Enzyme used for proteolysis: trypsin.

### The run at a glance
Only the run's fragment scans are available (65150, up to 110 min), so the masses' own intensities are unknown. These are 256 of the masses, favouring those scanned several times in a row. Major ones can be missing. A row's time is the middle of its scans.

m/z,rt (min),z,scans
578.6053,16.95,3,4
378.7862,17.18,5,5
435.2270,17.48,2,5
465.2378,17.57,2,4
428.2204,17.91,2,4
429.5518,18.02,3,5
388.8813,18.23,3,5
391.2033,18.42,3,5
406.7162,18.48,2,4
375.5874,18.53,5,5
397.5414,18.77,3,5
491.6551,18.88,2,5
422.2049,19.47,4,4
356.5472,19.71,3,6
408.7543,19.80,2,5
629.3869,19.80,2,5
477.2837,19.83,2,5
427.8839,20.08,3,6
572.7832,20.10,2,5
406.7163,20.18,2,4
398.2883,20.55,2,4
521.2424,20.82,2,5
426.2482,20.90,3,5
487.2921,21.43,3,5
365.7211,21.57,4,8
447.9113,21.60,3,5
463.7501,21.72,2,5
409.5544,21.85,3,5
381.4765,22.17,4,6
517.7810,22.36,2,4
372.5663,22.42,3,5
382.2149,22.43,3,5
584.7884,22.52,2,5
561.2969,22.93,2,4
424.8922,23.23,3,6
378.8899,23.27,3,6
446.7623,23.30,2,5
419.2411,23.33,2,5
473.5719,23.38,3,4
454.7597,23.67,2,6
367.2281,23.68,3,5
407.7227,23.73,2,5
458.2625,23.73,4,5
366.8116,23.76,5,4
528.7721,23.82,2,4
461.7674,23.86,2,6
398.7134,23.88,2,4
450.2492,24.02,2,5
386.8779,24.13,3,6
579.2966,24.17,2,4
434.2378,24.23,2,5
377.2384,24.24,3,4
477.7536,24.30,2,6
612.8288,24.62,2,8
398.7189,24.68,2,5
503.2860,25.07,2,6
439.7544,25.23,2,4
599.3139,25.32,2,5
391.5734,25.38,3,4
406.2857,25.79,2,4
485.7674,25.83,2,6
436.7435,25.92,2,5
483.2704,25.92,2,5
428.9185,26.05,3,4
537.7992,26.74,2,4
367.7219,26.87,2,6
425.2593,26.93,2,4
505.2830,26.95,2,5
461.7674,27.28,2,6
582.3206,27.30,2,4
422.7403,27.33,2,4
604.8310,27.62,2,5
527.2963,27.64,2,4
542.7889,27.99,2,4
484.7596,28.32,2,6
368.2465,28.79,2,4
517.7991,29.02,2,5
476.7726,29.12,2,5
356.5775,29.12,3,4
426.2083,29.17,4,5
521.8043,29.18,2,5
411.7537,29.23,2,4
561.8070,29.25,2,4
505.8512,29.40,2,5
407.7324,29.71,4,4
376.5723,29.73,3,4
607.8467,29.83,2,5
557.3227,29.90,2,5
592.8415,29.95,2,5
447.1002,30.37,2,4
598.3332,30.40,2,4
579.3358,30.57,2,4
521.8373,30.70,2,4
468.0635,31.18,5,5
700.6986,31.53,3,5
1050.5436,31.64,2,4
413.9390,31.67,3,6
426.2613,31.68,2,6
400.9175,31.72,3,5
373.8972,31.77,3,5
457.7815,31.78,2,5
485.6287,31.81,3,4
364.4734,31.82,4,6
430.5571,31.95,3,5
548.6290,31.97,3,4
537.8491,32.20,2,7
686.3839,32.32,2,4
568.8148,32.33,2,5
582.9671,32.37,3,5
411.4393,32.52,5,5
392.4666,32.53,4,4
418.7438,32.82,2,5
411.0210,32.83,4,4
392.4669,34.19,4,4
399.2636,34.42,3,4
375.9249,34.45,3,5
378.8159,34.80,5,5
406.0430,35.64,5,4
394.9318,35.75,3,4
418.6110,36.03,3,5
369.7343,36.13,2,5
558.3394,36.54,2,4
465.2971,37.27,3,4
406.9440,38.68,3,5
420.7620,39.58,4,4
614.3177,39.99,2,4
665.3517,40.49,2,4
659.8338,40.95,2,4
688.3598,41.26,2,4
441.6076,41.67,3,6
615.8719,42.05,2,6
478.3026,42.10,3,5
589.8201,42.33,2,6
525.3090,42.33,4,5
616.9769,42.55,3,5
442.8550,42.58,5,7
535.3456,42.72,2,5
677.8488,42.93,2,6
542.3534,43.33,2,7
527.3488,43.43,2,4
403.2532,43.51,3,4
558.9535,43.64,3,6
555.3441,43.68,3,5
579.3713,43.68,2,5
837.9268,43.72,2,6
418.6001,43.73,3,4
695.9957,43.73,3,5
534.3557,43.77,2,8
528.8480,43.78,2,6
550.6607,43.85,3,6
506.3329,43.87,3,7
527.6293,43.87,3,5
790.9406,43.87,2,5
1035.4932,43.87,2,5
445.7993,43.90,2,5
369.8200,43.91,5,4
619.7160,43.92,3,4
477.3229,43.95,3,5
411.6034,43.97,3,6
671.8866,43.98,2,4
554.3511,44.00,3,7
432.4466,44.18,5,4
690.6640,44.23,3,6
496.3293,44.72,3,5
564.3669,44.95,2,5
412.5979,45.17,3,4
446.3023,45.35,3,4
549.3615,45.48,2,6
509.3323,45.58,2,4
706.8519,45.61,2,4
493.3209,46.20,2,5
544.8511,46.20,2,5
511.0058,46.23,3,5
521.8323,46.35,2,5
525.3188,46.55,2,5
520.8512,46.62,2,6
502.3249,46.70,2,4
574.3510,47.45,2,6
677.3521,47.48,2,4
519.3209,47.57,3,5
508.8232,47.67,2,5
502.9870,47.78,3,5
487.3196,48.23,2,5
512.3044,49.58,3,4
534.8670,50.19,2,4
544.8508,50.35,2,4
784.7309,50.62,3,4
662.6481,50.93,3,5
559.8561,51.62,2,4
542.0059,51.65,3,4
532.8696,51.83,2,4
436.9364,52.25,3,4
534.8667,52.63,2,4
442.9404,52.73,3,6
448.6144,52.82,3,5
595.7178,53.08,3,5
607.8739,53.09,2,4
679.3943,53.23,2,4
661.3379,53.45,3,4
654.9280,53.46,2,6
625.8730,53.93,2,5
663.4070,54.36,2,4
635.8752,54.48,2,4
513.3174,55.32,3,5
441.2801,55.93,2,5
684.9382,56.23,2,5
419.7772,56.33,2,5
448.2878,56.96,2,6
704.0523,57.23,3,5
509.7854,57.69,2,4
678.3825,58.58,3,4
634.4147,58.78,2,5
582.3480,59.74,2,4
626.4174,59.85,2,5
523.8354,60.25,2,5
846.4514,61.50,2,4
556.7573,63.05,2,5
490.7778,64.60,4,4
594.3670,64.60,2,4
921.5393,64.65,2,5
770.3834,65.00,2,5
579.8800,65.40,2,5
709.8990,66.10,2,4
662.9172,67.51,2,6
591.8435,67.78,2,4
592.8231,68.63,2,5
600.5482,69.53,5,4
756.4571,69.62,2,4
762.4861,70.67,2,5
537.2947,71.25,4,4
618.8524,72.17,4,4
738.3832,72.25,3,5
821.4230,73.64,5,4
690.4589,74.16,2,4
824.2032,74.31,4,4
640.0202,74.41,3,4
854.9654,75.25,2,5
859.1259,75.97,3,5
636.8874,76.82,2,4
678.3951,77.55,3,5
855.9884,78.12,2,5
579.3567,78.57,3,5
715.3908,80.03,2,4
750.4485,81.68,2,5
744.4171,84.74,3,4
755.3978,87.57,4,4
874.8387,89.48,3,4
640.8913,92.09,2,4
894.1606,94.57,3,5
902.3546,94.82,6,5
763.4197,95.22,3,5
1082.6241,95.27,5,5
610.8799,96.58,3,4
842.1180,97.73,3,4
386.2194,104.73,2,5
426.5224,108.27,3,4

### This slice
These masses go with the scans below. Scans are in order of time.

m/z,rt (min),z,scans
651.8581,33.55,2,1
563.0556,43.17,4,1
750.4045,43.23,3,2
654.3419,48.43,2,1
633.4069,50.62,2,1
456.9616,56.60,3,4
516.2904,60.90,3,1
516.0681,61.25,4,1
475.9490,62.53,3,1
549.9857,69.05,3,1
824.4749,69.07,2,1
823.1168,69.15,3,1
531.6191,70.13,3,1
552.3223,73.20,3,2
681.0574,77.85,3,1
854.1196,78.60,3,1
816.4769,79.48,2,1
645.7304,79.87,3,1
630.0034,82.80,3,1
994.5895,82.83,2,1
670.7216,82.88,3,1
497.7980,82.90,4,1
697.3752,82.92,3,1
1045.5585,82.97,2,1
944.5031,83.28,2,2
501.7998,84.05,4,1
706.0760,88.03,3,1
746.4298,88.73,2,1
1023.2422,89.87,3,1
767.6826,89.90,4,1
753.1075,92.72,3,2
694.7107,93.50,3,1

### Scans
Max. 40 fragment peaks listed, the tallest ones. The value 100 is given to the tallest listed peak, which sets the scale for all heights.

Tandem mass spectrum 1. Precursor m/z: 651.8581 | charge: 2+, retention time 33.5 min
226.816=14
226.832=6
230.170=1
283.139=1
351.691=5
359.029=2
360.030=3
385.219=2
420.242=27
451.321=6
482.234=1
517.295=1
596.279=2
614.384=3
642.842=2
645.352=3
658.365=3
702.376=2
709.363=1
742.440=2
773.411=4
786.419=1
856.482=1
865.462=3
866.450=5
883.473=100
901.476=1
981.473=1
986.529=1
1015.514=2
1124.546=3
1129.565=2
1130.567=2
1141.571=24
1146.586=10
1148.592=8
Matched peaks: 283.139 (internal-PQG); 385.219 (y3-NH3); 420.242 (b1); 482.234 (internal-PQGAQ); 517.295 (b2); 596.279 (internal-PQGAQN); 645.352 (b3); 658.365 (y6); 702.376 (b4); 773.411 (b5); 786.419 (y7); 866.450 (y8-NH3); 883.473 (y8); 901.476 (b6); 1015.514 (b7)
Match: (tmtpro)-DPQGAQNLR [99%]

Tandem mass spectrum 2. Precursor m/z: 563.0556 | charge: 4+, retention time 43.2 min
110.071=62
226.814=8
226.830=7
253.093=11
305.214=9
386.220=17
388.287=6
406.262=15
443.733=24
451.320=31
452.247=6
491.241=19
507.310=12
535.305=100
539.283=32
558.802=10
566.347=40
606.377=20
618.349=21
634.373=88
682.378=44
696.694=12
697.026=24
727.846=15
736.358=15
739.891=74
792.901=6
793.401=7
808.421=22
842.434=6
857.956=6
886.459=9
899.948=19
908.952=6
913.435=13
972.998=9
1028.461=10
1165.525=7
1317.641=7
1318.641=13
Matched peaks: 110.071 (imm(H)); 253.093 (internal-HD); 305.214 (cleaved tag); 386.220 (b4(2+)); 406.262 (b1); 443.733 (b5(2+)); 451.320 (y1); 491.241 (b10(3+)); 507.310 (a2); 535.305 (b2); 539.283 (y11(3+)); 558.802 (parent-NH3(4+)); 566.347 (y2); 606.377 (a3); 618.349 (y8(2+)); 634.373 (b3); 682.378 (y9(2+)); 727.846 (b10-NH3(2+)); 736.358 (b10(2+)); 739.891 (y10(2+)); 792.901 (b11(2+)); 793.401 (b11(2+) 13C); 808.421 (y11(2+)); 842.434 (b12(2+)); 857.956 (y12(2+)); 886.459 (b5); 899.948 (b13(2+))
Match: (tmtpro)-TEVHDQGERDLVDK(tmtpro) [99%]

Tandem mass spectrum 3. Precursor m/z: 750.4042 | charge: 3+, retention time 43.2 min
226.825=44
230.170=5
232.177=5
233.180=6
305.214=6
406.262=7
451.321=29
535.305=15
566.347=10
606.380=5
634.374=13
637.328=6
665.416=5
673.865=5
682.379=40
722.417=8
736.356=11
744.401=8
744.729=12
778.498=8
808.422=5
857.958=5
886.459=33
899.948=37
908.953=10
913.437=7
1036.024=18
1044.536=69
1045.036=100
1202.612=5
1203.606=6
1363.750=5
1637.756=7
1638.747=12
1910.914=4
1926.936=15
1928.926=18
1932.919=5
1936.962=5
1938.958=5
Same neutral mass as scan 2, in a different charge state and at about the same time. Recurring here: scan 2's b5, b10(2+), b13(2+), y1, y2, y9(2+), y11(2+) and y12(2+).
Matched peaks: 305.214 (cleaved tag); 406.262 (b1); 451.321 (y1); 535.305 (b2); 566.347 (y2); 606.380 (a3); 634.374 (b3); 665.416 (y3); 673.865 (y9-NH3(2+)); 682.379 (y9(2+)); 736.356 (b10(2+)); 744.401 (parent-H2O(3+)); 744.729 (parent-NH3(3+)); 778.498 (y4); 808.422 (y11(2+)); 857.958 (y12(2+)); 886.459 (b5); 899.948 (b13(2+)); 1363.750 (y9)
Match: (tmtpro)-TEVHDQGERDLVDK(tmtpro) [99%]

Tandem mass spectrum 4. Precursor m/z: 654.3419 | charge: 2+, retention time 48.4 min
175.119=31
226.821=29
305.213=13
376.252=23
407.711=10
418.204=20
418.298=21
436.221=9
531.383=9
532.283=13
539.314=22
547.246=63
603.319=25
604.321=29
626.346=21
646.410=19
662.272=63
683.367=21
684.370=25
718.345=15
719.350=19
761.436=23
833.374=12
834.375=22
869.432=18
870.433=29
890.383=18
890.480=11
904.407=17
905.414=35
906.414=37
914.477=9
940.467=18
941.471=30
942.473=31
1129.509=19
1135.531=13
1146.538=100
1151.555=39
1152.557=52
Matched peaks: 175.119 (y1); 305.213 (cleaved tag); 418.204 (y3); 418.298 (b1); 531.383 (b2); 547.246 (y4); 646.410 (b3); 662.272 (y5); 761.436 (b4); 890.383 (y7); 890.480 (b5)
Match: (tmtpro)-ILDDENER [99%]
Probably mixed in: (tmtpro)-AYSGEGAIADDAGNVSR, 3+, precursor 652.99. Ions: 532.283 (y5); 539.314 (b2); 603.319 (y6); 626.346 (b3); 683.367 (b4); 718.345 (y7); 833.374 (y8); 869.432 (b6); 904.407 (y9); 940.467 (b7)

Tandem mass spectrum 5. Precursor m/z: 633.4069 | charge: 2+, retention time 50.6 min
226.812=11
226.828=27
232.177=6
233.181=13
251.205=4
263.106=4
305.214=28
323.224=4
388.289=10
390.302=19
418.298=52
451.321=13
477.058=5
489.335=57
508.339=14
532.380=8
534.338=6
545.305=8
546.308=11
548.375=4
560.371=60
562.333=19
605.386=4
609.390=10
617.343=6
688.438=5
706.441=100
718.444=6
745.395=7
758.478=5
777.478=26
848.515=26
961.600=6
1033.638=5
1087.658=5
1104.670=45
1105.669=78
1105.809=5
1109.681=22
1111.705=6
Matched peaks: 305.214 (cleaved tag); 390.302 (a1); 418.298 (b1); 451.321 (y1); 489.335 (b2); 508.339 (y2); 532.380 (a3); 560.371 (b3); 609.390 (y3); 706.441 (y4); 758.478 (b5); 777.478 (y5); 848.515 (y6)
Match: (tmtpro)-LAAPTGK(tmtpro) [99%]

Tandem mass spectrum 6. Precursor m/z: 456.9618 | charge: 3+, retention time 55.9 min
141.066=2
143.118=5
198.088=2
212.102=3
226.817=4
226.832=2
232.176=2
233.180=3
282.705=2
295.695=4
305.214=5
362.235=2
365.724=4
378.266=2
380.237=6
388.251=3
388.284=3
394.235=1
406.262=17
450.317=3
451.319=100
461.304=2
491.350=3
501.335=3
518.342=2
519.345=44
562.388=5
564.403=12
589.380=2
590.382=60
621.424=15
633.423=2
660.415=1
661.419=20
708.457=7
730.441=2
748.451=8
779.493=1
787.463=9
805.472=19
Matched peaks: 282.705 (y2(2+)); 305.214 (cleaved tag); 378.266 (a1); 406.262 (b1); 451.319 (y1); 491.350 (a2); 501.335 (b2-H2O); 519.345 (b2); 562.388 (a3); 564.403 (y2); 590.382 (b3); 621.424 (y3); 633.423 (a4); 661.419 (b4); 708.457 (y4); 730.441 (b5-H2O); 748.451 (b5); 779.493 (y5); 787.463 (b6-H2O); 805.472 (b6)
Match: (tmtpro)-TLAASGIK(tmtpro) [99%]

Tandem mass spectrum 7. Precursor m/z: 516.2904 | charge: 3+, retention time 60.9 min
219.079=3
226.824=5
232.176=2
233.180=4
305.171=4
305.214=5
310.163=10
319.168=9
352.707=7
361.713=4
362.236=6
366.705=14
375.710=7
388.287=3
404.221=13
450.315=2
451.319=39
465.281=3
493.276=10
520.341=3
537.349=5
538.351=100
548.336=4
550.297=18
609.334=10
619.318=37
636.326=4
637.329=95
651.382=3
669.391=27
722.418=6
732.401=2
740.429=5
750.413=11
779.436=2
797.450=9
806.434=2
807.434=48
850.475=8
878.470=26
Matched peaks: 219.079 (internal-MS); 305.214 (cleaved tag); 361.713 (y4-H2O(2+)); 362.236 (b1); 451.319 (y1); 465.281 (a2); 493.276 (b2); 520.341 (y2-H2O); 538.351 (y2); 550.297 (b3); 609.334 (a4); 619.318 (b4-H2O); 637.329 (b4); 651.382 (y3-H2O); 669.391 (y3); 722.418 (y4-H2O); 732.401 (b5-H2O); 740.429 (y4); 750.413 (b5); 779.436 (y5-H2O); 797.450 (y5); 807.434 (b6); 850.475 (a7); 878.470 (b7)
Match: (tmtpro)-GMGSLGAMSK(tmtpro) [99%]

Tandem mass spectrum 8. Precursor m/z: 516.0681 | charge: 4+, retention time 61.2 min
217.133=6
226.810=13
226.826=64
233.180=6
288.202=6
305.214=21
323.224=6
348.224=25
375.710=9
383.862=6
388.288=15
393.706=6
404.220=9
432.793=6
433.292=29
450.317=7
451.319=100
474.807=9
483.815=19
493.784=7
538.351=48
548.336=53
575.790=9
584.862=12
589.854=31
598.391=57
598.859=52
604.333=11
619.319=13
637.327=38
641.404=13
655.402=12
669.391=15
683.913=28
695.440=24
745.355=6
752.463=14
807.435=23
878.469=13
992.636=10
Matched peaks: 305.214 (cleaved tag); 348.224 (y3(2+)); 433.292 (b2(2+)); 451.319 (y1); 474.807 (b3-H2O(2+)); 483.815 (b3(2+)); 548.336 (b4(2+)); 589.854 (b5-H2O(2+)); 598.391 (y2); 598.859 (b5(2+)); 655.402 (b6(2+)); 683.913 (b7(2+)); 695.440 (y3); 752.463 (y4)
Match: (tmtpro)-QK(tmtpro)TETLGPFK(tmtpro) [99%]
Probably mixed in: (tmtpro)-GMGSLGAMSK(tmtpro), 3+, precursor 516.29. Ions: 538.351 (y2); 637.327 (b4); 669.391 (y3); 807.435 (b6); 878.469 (b7)

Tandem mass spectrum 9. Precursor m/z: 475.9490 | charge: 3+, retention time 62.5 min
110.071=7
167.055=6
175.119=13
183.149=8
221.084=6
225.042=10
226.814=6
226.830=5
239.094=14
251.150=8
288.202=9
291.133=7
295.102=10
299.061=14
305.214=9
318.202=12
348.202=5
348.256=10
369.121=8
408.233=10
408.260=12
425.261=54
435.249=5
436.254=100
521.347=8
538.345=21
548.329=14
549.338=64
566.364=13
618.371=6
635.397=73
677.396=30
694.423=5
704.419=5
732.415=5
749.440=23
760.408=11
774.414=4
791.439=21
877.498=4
Matched peaks: 110.071 (imm(H)); 175.119 (y1); 251.150 (internal-IH); 288.202 (y2); 305.214 (cleaved tag); 318.202 (y5(2+)); 348.202 (internal-PIH); 408.233 (y3-NH3); 408.260 (a1); 425.261 (y3); 436.254 (b1); 521.347 (a2); 538.345 (y4); 549.338 (b2); 618.371 (y5-NH3); 635.397 (y5); 677.396 (b3); 732.415 (y6-NH3); 749.440 (y6); 774.414 (b4-NH3); 791.439 (b4); 877.498 (y7)
Match: (tmtpro)-MLQNPIHLR [99%]

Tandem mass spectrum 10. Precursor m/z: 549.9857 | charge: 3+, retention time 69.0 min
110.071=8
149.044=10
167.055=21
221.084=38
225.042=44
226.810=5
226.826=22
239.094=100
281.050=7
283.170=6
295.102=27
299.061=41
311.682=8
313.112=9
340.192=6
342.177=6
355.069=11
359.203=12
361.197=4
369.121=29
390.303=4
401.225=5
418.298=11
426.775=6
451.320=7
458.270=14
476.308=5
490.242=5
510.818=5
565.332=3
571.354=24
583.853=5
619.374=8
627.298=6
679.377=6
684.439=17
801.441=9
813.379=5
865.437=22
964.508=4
Matched peaks: 342.177 (y3-NH3); 359.203 (y3); 390.303 (a1); 418.298 (b1); 458.270 (y4); 565.332 (b2); 571.354 (y5); 679.377 (b4); 684.439 (y6); 801.441 (b6-CH4SO); 865.437 (b6); 964.508 (b7)
Match: (tmtpro)-IM(ox)GGADVILVPSR [99%]

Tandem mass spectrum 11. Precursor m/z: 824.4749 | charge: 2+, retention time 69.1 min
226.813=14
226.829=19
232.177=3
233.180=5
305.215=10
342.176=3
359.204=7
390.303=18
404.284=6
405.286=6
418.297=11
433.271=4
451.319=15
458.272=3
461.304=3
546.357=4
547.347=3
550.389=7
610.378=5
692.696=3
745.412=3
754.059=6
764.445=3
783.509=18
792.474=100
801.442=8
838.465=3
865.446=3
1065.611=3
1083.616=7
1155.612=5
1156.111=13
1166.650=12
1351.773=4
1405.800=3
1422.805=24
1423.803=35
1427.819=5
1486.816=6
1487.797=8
The same neutral mass as scan 10, at another charge and at about the same time. Recurring here: that scan's b1, b6, y3 and y4.
Matched peaks: 305.215 (cleaved tag); 342.176 (y3-NH3); 359.204 (y3); 390.303 (a1); 418.297 (b1); 458.272 (y4); 783.509 (y7); 792.474 (parent-CH4SO(2+)); 801.442 (b6-CH4SO); 865.446 (b6); 1065.611 (y11-H2O); 1083.616 (y11); 1166.650 (y12-CH4SO)
Match: (tmtpro)-IM(ox)GGADVILVPSR [90%]

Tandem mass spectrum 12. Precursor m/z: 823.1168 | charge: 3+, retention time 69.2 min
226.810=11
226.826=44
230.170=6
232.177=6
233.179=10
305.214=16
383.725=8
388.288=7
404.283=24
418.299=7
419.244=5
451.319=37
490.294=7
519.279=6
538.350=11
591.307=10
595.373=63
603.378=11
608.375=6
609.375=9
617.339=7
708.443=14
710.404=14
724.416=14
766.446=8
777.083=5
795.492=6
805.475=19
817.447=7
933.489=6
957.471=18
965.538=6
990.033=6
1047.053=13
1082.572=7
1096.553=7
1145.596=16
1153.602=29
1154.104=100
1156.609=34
Matched peaks: 305.214 (cleaved tag); 490.294 (b2); 603.378 (b3); 617.339 (y5); 766.446 (b4); 817.447 (parent-NH3(3+)); 957.471 (y8); 965.538 (b6); 990.033 (b14(2+)); 1047.053 (b15(2+)); 1096.553 (y9-NH3)
Match: (tmtpro)-ANLYAQLYIRPNEQNLSR [90%]

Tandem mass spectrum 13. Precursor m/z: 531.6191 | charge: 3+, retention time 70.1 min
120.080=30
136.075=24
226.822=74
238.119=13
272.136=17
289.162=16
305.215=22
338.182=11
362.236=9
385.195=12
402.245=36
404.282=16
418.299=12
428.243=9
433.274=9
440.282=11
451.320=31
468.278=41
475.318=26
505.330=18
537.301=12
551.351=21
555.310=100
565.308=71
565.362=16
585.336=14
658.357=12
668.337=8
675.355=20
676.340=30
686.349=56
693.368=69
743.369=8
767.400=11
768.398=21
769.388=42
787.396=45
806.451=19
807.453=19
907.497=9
Matched peaks: 136.075 (imm(Y)); 272.136 (y2-NH3); 289.162 (y2); 305.215 (cleaved tag); 402.245 (y3); 440.282 (a1); 468.278 (b1); 537.301 (b2-H2O); 555.310 (b2); 565.308 (y4); 658.357 (a3); 668.337 (b3-H2O); 676.340 (y5-NH3); 686.349 (b3); 693.368 (y5); 769.388 (b4-H2O); 787.396 (b4); 806.451 (y6); 807.453 (y6 13C); 907.497 (y7)
Match: (tmtpro)-YSMTLQYLNR [99%]

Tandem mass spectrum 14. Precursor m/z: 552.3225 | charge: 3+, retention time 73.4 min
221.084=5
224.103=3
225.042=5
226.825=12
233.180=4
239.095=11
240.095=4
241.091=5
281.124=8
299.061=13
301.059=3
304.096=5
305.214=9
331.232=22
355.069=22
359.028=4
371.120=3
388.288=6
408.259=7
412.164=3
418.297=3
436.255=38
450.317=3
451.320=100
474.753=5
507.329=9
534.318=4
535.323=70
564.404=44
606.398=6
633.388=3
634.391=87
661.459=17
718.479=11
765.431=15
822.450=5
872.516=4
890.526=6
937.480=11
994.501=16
Matched peaks: 304.096 (internal-MGN(deam)); 305.214 (cleaved tag); 331.232 (y3(2+)); 408.259 (a1); 436.255 (b1); 451.320 (y1); 507.329 (a2); 535.323 (b2); 564.404 (y2); 606.398 (a3); 634.391 (b3); 661.459 (y3); 718.479 (y4); 765.431 (b4); 822.450 (b5); 890.526 (y6); 937.480 (b6); 994.501 (b7)
Match: (tmtpro)-MVVMGN(deam)GPLK(tmtpro) [99%]

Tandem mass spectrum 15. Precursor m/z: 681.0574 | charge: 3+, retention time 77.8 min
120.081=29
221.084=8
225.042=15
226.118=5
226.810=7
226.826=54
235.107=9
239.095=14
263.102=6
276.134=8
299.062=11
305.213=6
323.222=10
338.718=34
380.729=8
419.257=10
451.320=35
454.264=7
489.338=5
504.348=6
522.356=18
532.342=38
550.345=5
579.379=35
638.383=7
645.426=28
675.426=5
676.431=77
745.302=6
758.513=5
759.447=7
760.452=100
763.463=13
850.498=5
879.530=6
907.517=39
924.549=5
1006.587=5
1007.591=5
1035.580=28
Matched peaks: 120.081 (imm(F)); 226.118 (internal-PGA); 235.107 (internal-DF-CO); 263.102 (internal-DF); 276.134 (internal-FQ); 305.213 (cleaved tag); 338.718 (y4(2+)); 419.257 (b1); 451.320 (y1); 454.264 (y7(2+)); 504.348 (a2); 522.356 (y2); 532.342 (b2); 579.379 (y3); 645.426 (b3); 676.431 (y4); 760.452 (b4); 763.463 (y5); 850.498 (y6); 879.530 (a5); 907.517 (b5); 1006.587 (y8); 1007.591 (a6); 1035.580 (b6)
Match: (tmtpro)-NILDFQVGSSPGAK(tmtpro) [99%]

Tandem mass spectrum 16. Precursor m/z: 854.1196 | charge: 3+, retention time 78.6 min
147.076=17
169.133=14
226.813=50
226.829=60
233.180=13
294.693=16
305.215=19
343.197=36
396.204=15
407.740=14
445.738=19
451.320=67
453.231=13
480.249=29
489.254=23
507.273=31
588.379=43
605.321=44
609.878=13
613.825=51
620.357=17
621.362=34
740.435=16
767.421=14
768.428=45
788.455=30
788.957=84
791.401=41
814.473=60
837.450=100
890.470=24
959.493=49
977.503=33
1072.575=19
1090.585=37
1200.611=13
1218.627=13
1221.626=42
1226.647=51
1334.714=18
Matched peaks: 294.693 (y2(2+)); 305.215 (cleaved tag); 407.740 (y4(2+)); 451.320 (y1); 588.379 (y2); 605.321 (b3); 613.825 (y8(2+)); 791.401 (b4); 814.473 (y4); 890.470 (b5); 959.493 (b6-H2O); 977.503 (b6); 1072.575 (b7-H2O); 1090.585 (b7); 1221.626 (b8); 1226.647 (y8); 1334.714 (b9)
Match: (tmtpro)-QGDWVSIMIPNSNPEHK(tmtpro) [99%]

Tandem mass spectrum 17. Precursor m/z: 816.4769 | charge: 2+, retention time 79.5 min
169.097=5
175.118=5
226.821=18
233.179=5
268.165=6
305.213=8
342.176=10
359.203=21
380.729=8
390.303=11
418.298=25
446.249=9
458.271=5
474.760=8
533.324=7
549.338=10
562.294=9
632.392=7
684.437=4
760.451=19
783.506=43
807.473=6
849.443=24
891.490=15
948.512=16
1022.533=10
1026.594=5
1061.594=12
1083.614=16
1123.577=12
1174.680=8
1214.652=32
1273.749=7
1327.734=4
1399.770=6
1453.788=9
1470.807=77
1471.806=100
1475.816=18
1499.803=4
Compared with scan 11, the neutral mass is about 16.00 Da lighter. Recurring here: that scan's b1, y3, y4, y7 and y11. Moved by the same mass: scan 11's b6 to 849.443.
Matched peaks: 175.118 (y1); 305.213 (cleaved tag); 342.176 (y3-NH3); 359.203 (y3); 390.303 (a1); 418.298 (b1); 458.271 (y4); 549.338 (b2); 684.437 (y6); 783.506 (y7); 807.473 (parent-H2O(2+)); 849.443 (b6); 948.512 (b7); 1026.594 (y10); 1061.594 (b8); 1083.614 (y11); 1174.680 (b9); 1214.652 (y12); 1273.749 (b10)
Match: (tmtpro)-IMGGADVILVPSR [99%]

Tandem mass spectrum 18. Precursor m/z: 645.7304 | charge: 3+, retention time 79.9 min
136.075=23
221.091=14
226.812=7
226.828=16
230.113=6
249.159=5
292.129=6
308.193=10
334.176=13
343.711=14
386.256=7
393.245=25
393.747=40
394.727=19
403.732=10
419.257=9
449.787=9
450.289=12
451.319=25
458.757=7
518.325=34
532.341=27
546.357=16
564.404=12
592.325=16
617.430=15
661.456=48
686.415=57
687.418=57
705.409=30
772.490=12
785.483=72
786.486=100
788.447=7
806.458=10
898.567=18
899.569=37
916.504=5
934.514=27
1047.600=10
Matched peaks: 451.319 (y1); 564.404 (y2); 592.325 (b3); 661.456 (y3); 705.409 (b4); 772.490 (y4-NH3); 788.447 (b5-H2O); 806.458 (b5); 916.504 (b6-H2O); 934.514 (b6); 1047.600 (b7)
Match: (tmtpro)-TEGLTQLVQPLK(tmtpro) [99%]

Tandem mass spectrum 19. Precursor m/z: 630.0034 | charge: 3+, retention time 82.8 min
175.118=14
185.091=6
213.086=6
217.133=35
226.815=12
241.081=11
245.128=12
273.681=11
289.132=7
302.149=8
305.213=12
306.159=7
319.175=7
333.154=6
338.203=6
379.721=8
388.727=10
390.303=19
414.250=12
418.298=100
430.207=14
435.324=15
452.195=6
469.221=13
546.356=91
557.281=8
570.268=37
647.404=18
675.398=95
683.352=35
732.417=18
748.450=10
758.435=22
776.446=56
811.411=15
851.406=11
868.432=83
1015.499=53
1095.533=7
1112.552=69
Matched peaks: 175.118 (y1); 217.133 (internal-PF-CO); 245.128 (internal-PF); 289.132 (y2-NH3); 302.149 (internal-PFG); 305.213 (cleaved tag); 306.159 (y2); 333.154 (internal-FGQ); 390.303 (a1); 418.298 (b1); 430.207 (internal-PFGQ); 452.195 (y3-NH3); 469.221 (y3); 546.356 (b2); 570.268 (y4); 647.404 (a3); 675.398 (b3); 683.352 (y5); 748.450 (a4); 758.435 (b4-H2O); 776.446 (b4); 811.411 (y6); 851.406 (y7-NH3); 868.432 (y7); 1015.499 (y8); 1095.533 (y9-NH3); 1112.552 (y9)
Match: (tmtpro)-LQETPFGQLTYMR [99%]

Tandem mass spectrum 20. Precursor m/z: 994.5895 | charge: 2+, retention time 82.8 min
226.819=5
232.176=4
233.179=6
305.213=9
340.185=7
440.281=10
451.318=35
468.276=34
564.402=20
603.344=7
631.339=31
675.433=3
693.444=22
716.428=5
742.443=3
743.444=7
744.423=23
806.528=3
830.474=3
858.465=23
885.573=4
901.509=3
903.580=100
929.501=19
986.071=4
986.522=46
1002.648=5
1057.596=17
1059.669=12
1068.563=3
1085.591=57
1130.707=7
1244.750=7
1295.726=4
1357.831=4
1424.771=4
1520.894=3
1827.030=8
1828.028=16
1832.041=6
Matched peaks: 305.213 (cleaved tag); 340.185 (internal-PIE); 440.281 (a1); 451.318 (y1); 468.276 (b1); 564.402 (y2); 603.344 (a2); 631.339 (b2); 675.433 (y3-H2O); 693.444 (y3); 716.428 (a3); 744.423 (b3); 806.528 (y4); 830.474 (a4); 858.465 (b4); 885.573 (y5-H2O); 901.509 (a5); 903.580 (y5); 929.501 (b5); 986.071 (parent-NH3(2+)); 986.522 (b6); 1002.648 (y6); 1057.596 (a7); 1059.669 (y7); 1068.563 (b7-NH3); 1085.591 (b7); 1130.707 (y8); 1244.750 (y9); 1295.726 (b9); 1357.831 (y10); 1424.771 (b10); 1520.894 (y11)
Match: (tmtpro)-YYLNAGVPIEIK(tmtpro) [99%]

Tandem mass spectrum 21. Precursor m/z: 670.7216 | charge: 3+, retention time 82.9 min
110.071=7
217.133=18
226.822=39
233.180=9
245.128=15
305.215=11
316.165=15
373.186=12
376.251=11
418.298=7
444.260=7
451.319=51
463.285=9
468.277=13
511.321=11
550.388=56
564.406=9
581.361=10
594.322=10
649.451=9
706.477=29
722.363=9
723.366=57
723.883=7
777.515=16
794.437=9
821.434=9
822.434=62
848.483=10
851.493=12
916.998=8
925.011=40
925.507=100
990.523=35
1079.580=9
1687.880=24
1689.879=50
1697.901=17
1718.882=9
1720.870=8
Matched peaks: 305.215 (cleaved tag); 451.319 (y1); 463.285 (y5(2+)); 468.277 (b1); 564.406 (y2)
Match: (tmtpro)-YYLNAGVPIEIK(tmtpro) + a sodium ion in place of a proton (+21.982 Da) (site open) [40%]

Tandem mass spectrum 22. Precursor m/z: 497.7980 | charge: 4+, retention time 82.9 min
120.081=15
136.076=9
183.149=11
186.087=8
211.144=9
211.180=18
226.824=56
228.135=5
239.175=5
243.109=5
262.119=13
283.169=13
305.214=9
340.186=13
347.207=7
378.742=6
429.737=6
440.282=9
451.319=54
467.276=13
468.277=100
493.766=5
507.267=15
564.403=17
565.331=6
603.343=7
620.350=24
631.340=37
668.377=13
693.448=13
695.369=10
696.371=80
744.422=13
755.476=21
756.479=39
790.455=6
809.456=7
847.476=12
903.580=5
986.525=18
Same neutral mass as scan 20, in a different charge state and at about the same time. Recurring here: that scan's b1, b2, b3, b6, y1, y2, y3 and y5.
Matched peaks: 136.076 (imm(Y)); 228.135 (internal-AGV); 243.109 (internal-NAG); 305.214 (cleaved tag); 340.186 (internal-PIE); 440.282 (a1); 451.319 (y1); 468.277 (b1); 564.403 (y2); 603.343 (a2); 631.340 (b2); 693.448 (y3); 744.422 (b3); 903.580 (y5); 986.525 (b6)
Match: (tmtpro)-YYLNAGVPIEIK(tmtpro) [99%]

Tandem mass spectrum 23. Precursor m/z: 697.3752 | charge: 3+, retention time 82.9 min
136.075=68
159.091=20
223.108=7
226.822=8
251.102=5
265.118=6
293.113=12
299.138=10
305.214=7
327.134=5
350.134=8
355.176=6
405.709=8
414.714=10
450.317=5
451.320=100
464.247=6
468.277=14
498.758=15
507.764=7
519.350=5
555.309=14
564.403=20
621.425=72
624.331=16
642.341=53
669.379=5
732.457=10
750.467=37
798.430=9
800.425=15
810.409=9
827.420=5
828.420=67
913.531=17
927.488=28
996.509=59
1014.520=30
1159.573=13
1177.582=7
Matched peaks: 136.075 (imm(Y)); 159.091 (imm(W)); 223.108 (internal-SY-CO); 251.102 (internal-SY); 265.118 (internal-YE-CO); 293.113 (internal-YE); 299.138 (internal-YY-CO); 305.214 (cleaved tag); 327.134 (internal-YY); 350.134 (internal-YEG); 451.320 (y1); 468.277 (b1); 555.309 (b2); 564.403 (y2); 621.425 (y3); 624.331 (b3-H2O); 642.341 (b3); 732.457 (y4-H2O); 750.467 (y4); 800.425 (a4); 810.409 (b4-H2O); 828.420 (b4); 913.531 (y5); 927.488 (b5); 996.509 (b6-H2O); 1014.520 (b6); 1159.573 (b7-H2O); 1177.582 (b7)
Match: (tmtpro)-YSSWVSYYEGIK(tmtpro) [99%]

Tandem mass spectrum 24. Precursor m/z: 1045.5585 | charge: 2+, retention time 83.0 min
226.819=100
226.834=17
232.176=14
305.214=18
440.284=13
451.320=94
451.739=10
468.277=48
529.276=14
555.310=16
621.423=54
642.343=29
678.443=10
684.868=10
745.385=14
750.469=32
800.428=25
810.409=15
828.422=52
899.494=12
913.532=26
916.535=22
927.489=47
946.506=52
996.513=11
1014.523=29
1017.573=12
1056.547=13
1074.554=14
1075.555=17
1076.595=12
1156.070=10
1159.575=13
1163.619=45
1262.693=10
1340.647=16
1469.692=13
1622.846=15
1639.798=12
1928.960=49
The same neutral mass as scan 23, at another charge and at about the same time. Shared peaks include that scan's b3, b4, b5, b6, y1, y3, y4 and y5.
Matched peaks: 305.214 (cleaved tag); 440.284 (a1); 451.320 (y1); 468.277 (b1); 555.310 (b2); 621.423 (y3); 642.343 (b3); 750.469 (y4); 800.428 (a4); 810.409 (b4-H2O); 828.422 (b4); 899.494 (a5); 913.532 (y5); 927.489 (b5); 996.513 (b6-H2O); 1014.523 (b6); 1076.595 (y6); 1159.575 (b7-H2O); 1163.619 (y7); 1262.693 (y8); 1340.647 (b8); 1469.692 (b9); 1622.846 (y11); 1639.798 (b11)
Match: (tmtpro)-YSSWVSYYEGIK(tmtpro) [99%]

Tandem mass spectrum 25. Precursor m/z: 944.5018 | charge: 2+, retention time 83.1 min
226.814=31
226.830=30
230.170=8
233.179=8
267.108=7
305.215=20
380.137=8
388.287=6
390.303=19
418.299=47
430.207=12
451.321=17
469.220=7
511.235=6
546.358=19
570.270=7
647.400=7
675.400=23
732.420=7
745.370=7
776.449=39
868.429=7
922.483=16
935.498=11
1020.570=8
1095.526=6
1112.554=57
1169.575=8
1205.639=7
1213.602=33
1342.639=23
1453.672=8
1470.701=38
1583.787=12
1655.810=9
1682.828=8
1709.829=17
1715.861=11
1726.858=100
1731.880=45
The same neutral mass as scan 19, in a different charge state and at about the same time. Shared peaks include that scan's b1, b2, b3, b4, y3, y4, y7 and y9.
Matched peaks: 305.215 (cleaved tag); 390.303 (a1); 418.299 (b1); 430.207 (internal-PFGQ); 469.220 (y3); 546.358 (b2); 570.270 (y4); 647.400 (a3); 675.400 (b3); 776.449 (b4); 868.429 (y7); 935.498 (parent-H2O(2+)); 1020.570 (b6); 1095.526 (y9-NH3); 1112.554 (y9); 1205.639 (b8); 1213.602 (y10); 1342.639 (y11); 1453.672 (y12-NH3); 1470.701 (y12)
Match: (tmtpro)-LQETPFGQLTYMR [99%]

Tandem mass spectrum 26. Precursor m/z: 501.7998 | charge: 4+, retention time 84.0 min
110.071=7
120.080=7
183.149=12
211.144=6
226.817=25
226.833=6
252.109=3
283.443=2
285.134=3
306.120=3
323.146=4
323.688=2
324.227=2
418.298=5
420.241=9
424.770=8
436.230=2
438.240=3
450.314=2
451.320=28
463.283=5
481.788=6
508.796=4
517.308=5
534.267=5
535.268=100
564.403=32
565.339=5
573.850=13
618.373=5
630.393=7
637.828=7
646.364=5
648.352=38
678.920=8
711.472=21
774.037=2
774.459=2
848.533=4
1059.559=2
Matched peaks: 110.071 (imm(H)); 120.080 (imm(F)); 183.149 (internal-IP-CO); 211.144 (internal-IP); 252.109 (internal-NH); 285.134 (internal-HF); 323.146 (internal-ANH); 324.227 (internal-IPL); 420.241 (b1); 424.770 (y4(2+)); 436.230 (internal-LANH); 451.320 (y1); 481.788 (y5(2+)); 508.796 (y6-NH3(2+)); 517.308 (y6(2+)); 535.268 (b2); 564.403 (y2); 565.339 (y7-NH3(2+)); 573.850 (y7(2+)); 630.393 (y8(2+)); 646.364 (internal-PLLANH); 648.352 (b3); 678.920 (y9(2+)); 711.472 (y3); 848.533 (y4)
Match: (tmtpro)-DDIPLLANHFLK(tmtpro) [99%]

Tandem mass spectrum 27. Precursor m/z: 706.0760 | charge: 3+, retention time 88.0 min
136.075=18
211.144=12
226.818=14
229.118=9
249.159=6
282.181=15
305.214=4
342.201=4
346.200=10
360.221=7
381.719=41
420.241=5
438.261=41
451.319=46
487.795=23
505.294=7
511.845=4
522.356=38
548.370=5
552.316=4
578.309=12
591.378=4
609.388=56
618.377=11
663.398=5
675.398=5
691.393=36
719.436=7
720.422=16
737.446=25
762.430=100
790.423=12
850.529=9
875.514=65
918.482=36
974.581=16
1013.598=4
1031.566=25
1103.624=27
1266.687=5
Matched peaks: 136.075 (imm(Y)); 229.118 (internal-VE); 305.214 (cleaved tag); 342.201 (internal-LVE); 360.221 (y4-H2O(2+)); 420.241 (b1); 451.319 (y1); 522.356 (y2); 578.309 (b3); 591.378 (y3-H2O); 609.388 (y3); 663.398 (a4); 691.393 (b4); 719.436 (y4-H2O); 720.422 (y4-NH3); 737.446 (y4); 762.430 (b5); 850.529 (y5); 875.514 (b6); 974.581 (b7); 1013.598 (y6); 1103.624 (b8); 1266.687 (b9)
Match: (tmtpro)-DTGLALVEYLQSAK(tmtpro) [99%]

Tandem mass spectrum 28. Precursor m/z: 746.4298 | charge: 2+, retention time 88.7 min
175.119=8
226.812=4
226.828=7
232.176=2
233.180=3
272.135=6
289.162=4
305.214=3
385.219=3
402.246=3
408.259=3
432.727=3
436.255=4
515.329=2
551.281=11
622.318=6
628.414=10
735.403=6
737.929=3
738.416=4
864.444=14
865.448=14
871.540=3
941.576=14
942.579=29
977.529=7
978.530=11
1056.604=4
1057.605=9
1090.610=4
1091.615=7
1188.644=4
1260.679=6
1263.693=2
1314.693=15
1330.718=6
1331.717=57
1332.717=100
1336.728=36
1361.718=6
Matched peaks: 175.119 (y1); 272.135 (y2-NH3); 289.162 (y2); 305.214 (cleaved tag); 385.219 (y3-NH3); 402.246 (y3); 408.259 (a1); 436.255 (b1); 515.329 (y4); 551.281 (b2); 622.318 (b3); 628.414 (y5); 735.403 (b4); 864.444 (b5); 865.448 (b5 13C); 941.576 (y8); 977.529 (b6); 1056.604 (y9); 1090.610 (b7)
Match: (tmtpro)-MDALELLINR [99%]

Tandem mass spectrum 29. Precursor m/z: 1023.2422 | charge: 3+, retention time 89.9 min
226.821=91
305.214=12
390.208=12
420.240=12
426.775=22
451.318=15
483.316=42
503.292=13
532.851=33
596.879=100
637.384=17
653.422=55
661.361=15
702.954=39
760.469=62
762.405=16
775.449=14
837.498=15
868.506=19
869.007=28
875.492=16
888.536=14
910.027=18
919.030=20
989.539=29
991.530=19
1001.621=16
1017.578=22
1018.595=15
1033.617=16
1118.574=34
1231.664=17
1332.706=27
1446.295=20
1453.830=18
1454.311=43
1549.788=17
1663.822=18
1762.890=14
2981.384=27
Matched peaks: 305.214 (cleaved tag); 390.208 (y3); 420.240 (b1); 426.775 (b2(2+)); 483.316 (b3(2+)); 503.292 (y4); 532.851 (b4(2+)); 596.879 (b5(2+)); 653.422 (b6(2+)); 661.361 (y6); 702.954 (b7(2+)); 760.469 (b8(2+)); 762.405 (y7); 868.506 (b10(2+)); 869.007 (b10(2+) 13C); 875.492 (y8); 910.027 (b11-H2O(2+)); 919.030 (b11(2+)); 989.539 (y9); 1118.574 (y10); 1231.664 (y11); 1332.706 (y12); 1663.822 (y15); 1762.890 (y16)
Match: (tmtpro)-DK(tmtpro)IVQLVDTDTIENLTSALSQR [99%]

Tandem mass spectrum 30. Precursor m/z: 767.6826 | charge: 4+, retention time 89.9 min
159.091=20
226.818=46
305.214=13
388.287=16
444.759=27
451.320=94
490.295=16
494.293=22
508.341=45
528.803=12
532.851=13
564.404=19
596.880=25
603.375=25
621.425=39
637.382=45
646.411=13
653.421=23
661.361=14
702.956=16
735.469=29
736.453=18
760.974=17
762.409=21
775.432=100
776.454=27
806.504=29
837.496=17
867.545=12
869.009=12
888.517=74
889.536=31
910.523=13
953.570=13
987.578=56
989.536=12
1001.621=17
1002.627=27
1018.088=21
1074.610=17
The same neutral mass as scan 29, at another charge and at about the same time. The peaks in common include scan 29's b4(2+), b5(2+), b6(2+), b7(2+), y6, y7 and y9.
Matched peaks: 305.214 (cleaved tag); 532.851 (b4(2+)); 596.880 (b5(2+)); 653.421 (b6(2+)); 661.361 (y6); 702.956 (b7(2+)); 762.409 (y7); 910.523 (b11-NH3(2+)); 989.536 (y9)
Match: (tmtpro)-DK(tmtpro)IVQLVDTDTIENLTSALSQR [90%]
Probably mixed in: (tmtpro)-NAIGDIVSM(ox)FEANGLK(tmtpro), 3+, precursor 768.42. Ions: 451.320 (y1); 490.295 (b2); 564.404 (y2); 603.375 (b3); 621.425 (y3); 735.469 (y4); 806.504 (y5); 987.578 (b7); 1074.610 (b8)

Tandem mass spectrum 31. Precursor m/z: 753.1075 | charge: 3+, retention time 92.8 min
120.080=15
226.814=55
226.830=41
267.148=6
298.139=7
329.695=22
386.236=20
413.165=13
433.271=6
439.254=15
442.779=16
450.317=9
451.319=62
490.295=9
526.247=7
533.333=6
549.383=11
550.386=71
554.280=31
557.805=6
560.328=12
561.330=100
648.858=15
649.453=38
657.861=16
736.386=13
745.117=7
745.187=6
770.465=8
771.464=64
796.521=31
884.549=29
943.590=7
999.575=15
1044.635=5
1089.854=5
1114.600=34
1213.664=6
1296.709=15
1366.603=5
Matched peaks: 120.080 (imm(F)); 433.271 (b1); 439.254 (internal-PLID); 451.319 (y1); 490.295 (b2); 533.333 (a3); 550.386 (y2); 554.280 (internal-PLIDD); 561.330 (b3); 649.453 (y3); 771.464 (b5); 796.521 (y4); 884.549 (b6); 943.590 (y5); 999.575 (b7); 1044.635 (y6); 1114.600 (b8); 1213.664 (b9); 1296.709 (b10-H2O)
Match: (tmtpro)-QGAPLIDDVTFFVVK(tmtpro) [99%]

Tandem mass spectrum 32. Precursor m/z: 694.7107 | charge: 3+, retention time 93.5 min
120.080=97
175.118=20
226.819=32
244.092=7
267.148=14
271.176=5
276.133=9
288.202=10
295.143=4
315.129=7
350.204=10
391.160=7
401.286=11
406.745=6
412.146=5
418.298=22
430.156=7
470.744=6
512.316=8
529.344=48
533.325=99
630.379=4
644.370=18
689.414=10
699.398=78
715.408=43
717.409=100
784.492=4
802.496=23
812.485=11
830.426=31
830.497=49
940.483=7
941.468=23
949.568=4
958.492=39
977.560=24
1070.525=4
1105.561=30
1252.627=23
Matched peaks: 120.080 (imm(F)); 175.118 (y1); 244.092 (internal-QD); 267.148 (internal-FF-CO); 271.176 (y2-NH3); 276.133 (internal-FQ); 288.202 (y2); 295.143 (internal-FF); 315.129 (internal-QDA); 391.160 (internal-FQD); 401.286 (y3); 418.298 (b1); 430.156 (internal-QDAD); 470.744 (y8-H2O(2+)); 512.316 (y4-NH3); 529.344 (y4); 533.325 (b2); 630.379 (b3); 644.370 (y5); 689.414 (a4); 699.398 (b4-H2O); 715.408 (y6); 717.409 (b4); 802.496 (a5); 812.485 (b5-H2O); 830.426 (y7); 830.497 (b5); 940.483 (y8-H2O); 941.468 (y8-NH3); 949.568 (a6); 958.492 (y8); 977.560 (b6); 1105.561 (y9); 1252.627 (y10)
Match: (tmtpro)-LDPSIFFQDADQLIR [99%]

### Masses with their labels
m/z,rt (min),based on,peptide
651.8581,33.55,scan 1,(tmtpro)-DPQGAQNLR
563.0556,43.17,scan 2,(tmtpro)-TEVHDQGERDLVDK(tmtpro)
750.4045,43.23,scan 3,(tmtpro)-TEVHDQGERDLVDK(tmtpro)
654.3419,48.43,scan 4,(tmtpro)-ILDDENER
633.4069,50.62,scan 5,(tmtpro)-LAAPTGK(tmtpro)
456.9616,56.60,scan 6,(tmtpro)-TLAASGIK(tmtpro)
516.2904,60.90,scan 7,(tmtpro)-GMGSLGAMSK(tmtpro)
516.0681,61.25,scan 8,(tmtpro)-QK(tmtpro)TETLGPFK(tmtpro)
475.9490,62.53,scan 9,(tmtpro)-MLQNPIHLR
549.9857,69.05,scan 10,(tmtpro)-IM(ox)GGADVILVPSR
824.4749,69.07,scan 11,(tmtpro)-IM(ox)GGADVILVPSR
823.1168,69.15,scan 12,(tmtpro)-ANLYAQLYIRPNEQNLSR
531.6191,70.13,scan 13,(tmtpro)-YSMTLQYLNR
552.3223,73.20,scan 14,(tmtpro)-MVVMGN(deam)GPLK(tmtpro)
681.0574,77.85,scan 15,(tmtpro)-NILDFQVGSSPGAK(tmtpro)
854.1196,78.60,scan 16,(tmtpro)-QGDWVSIMIPNSNPEHK(tmtpro)
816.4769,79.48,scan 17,(tmtpro)-IMGGADVILVPSR
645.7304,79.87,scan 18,(tmtpro)-TEGLTQLVQPLK(tmtpro)
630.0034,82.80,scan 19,(tmtpro)-LQETPFGQLTYMR
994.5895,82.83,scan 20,(tmtpro)-YYLNAGVPIEIK(tmtpro)
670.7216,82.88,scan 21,"(tmtpro)-YYLNAGVPIEIK(tmtpro), carrying a sodium ion in place of a proton (+21.982 Da) at an undetermined site (only a guess)"
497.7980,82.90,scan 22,(tmtpro)-YYLNAGVPIEIK(tmtpro)
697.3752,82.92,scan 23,(tmtpro)-YSSWVSYYEGIK(tmtpro)
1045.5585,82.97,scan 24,(tmtpro)-YSSWVSYYEGIK(tmtpro)
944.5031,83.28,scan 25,(tmtpro)-LQETPFGQLTYMR
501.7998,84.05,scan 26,(tmtpro)-DDIPLLANHFLK(tmtpro)
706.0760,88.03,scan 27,(tmtpro)-DTGLALVEYLQSAK(tmtpro)
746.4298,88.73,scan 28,(tmtpro)-MDALELLINR
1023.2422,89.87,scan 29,(tmtpro)-DK(tmtpro)IVQLVDTDTIENLTSALSQR
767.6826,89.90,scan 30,(tmtpro)-DK(tmtpro)IVQLVDTDTIENLTSALSQR
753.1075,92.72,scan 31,(tmtpro)-QGAPLIDDVTFFVVK(tmtpro)
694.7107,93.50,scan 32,(tmtpro)-LDPSIFFQDADQLIR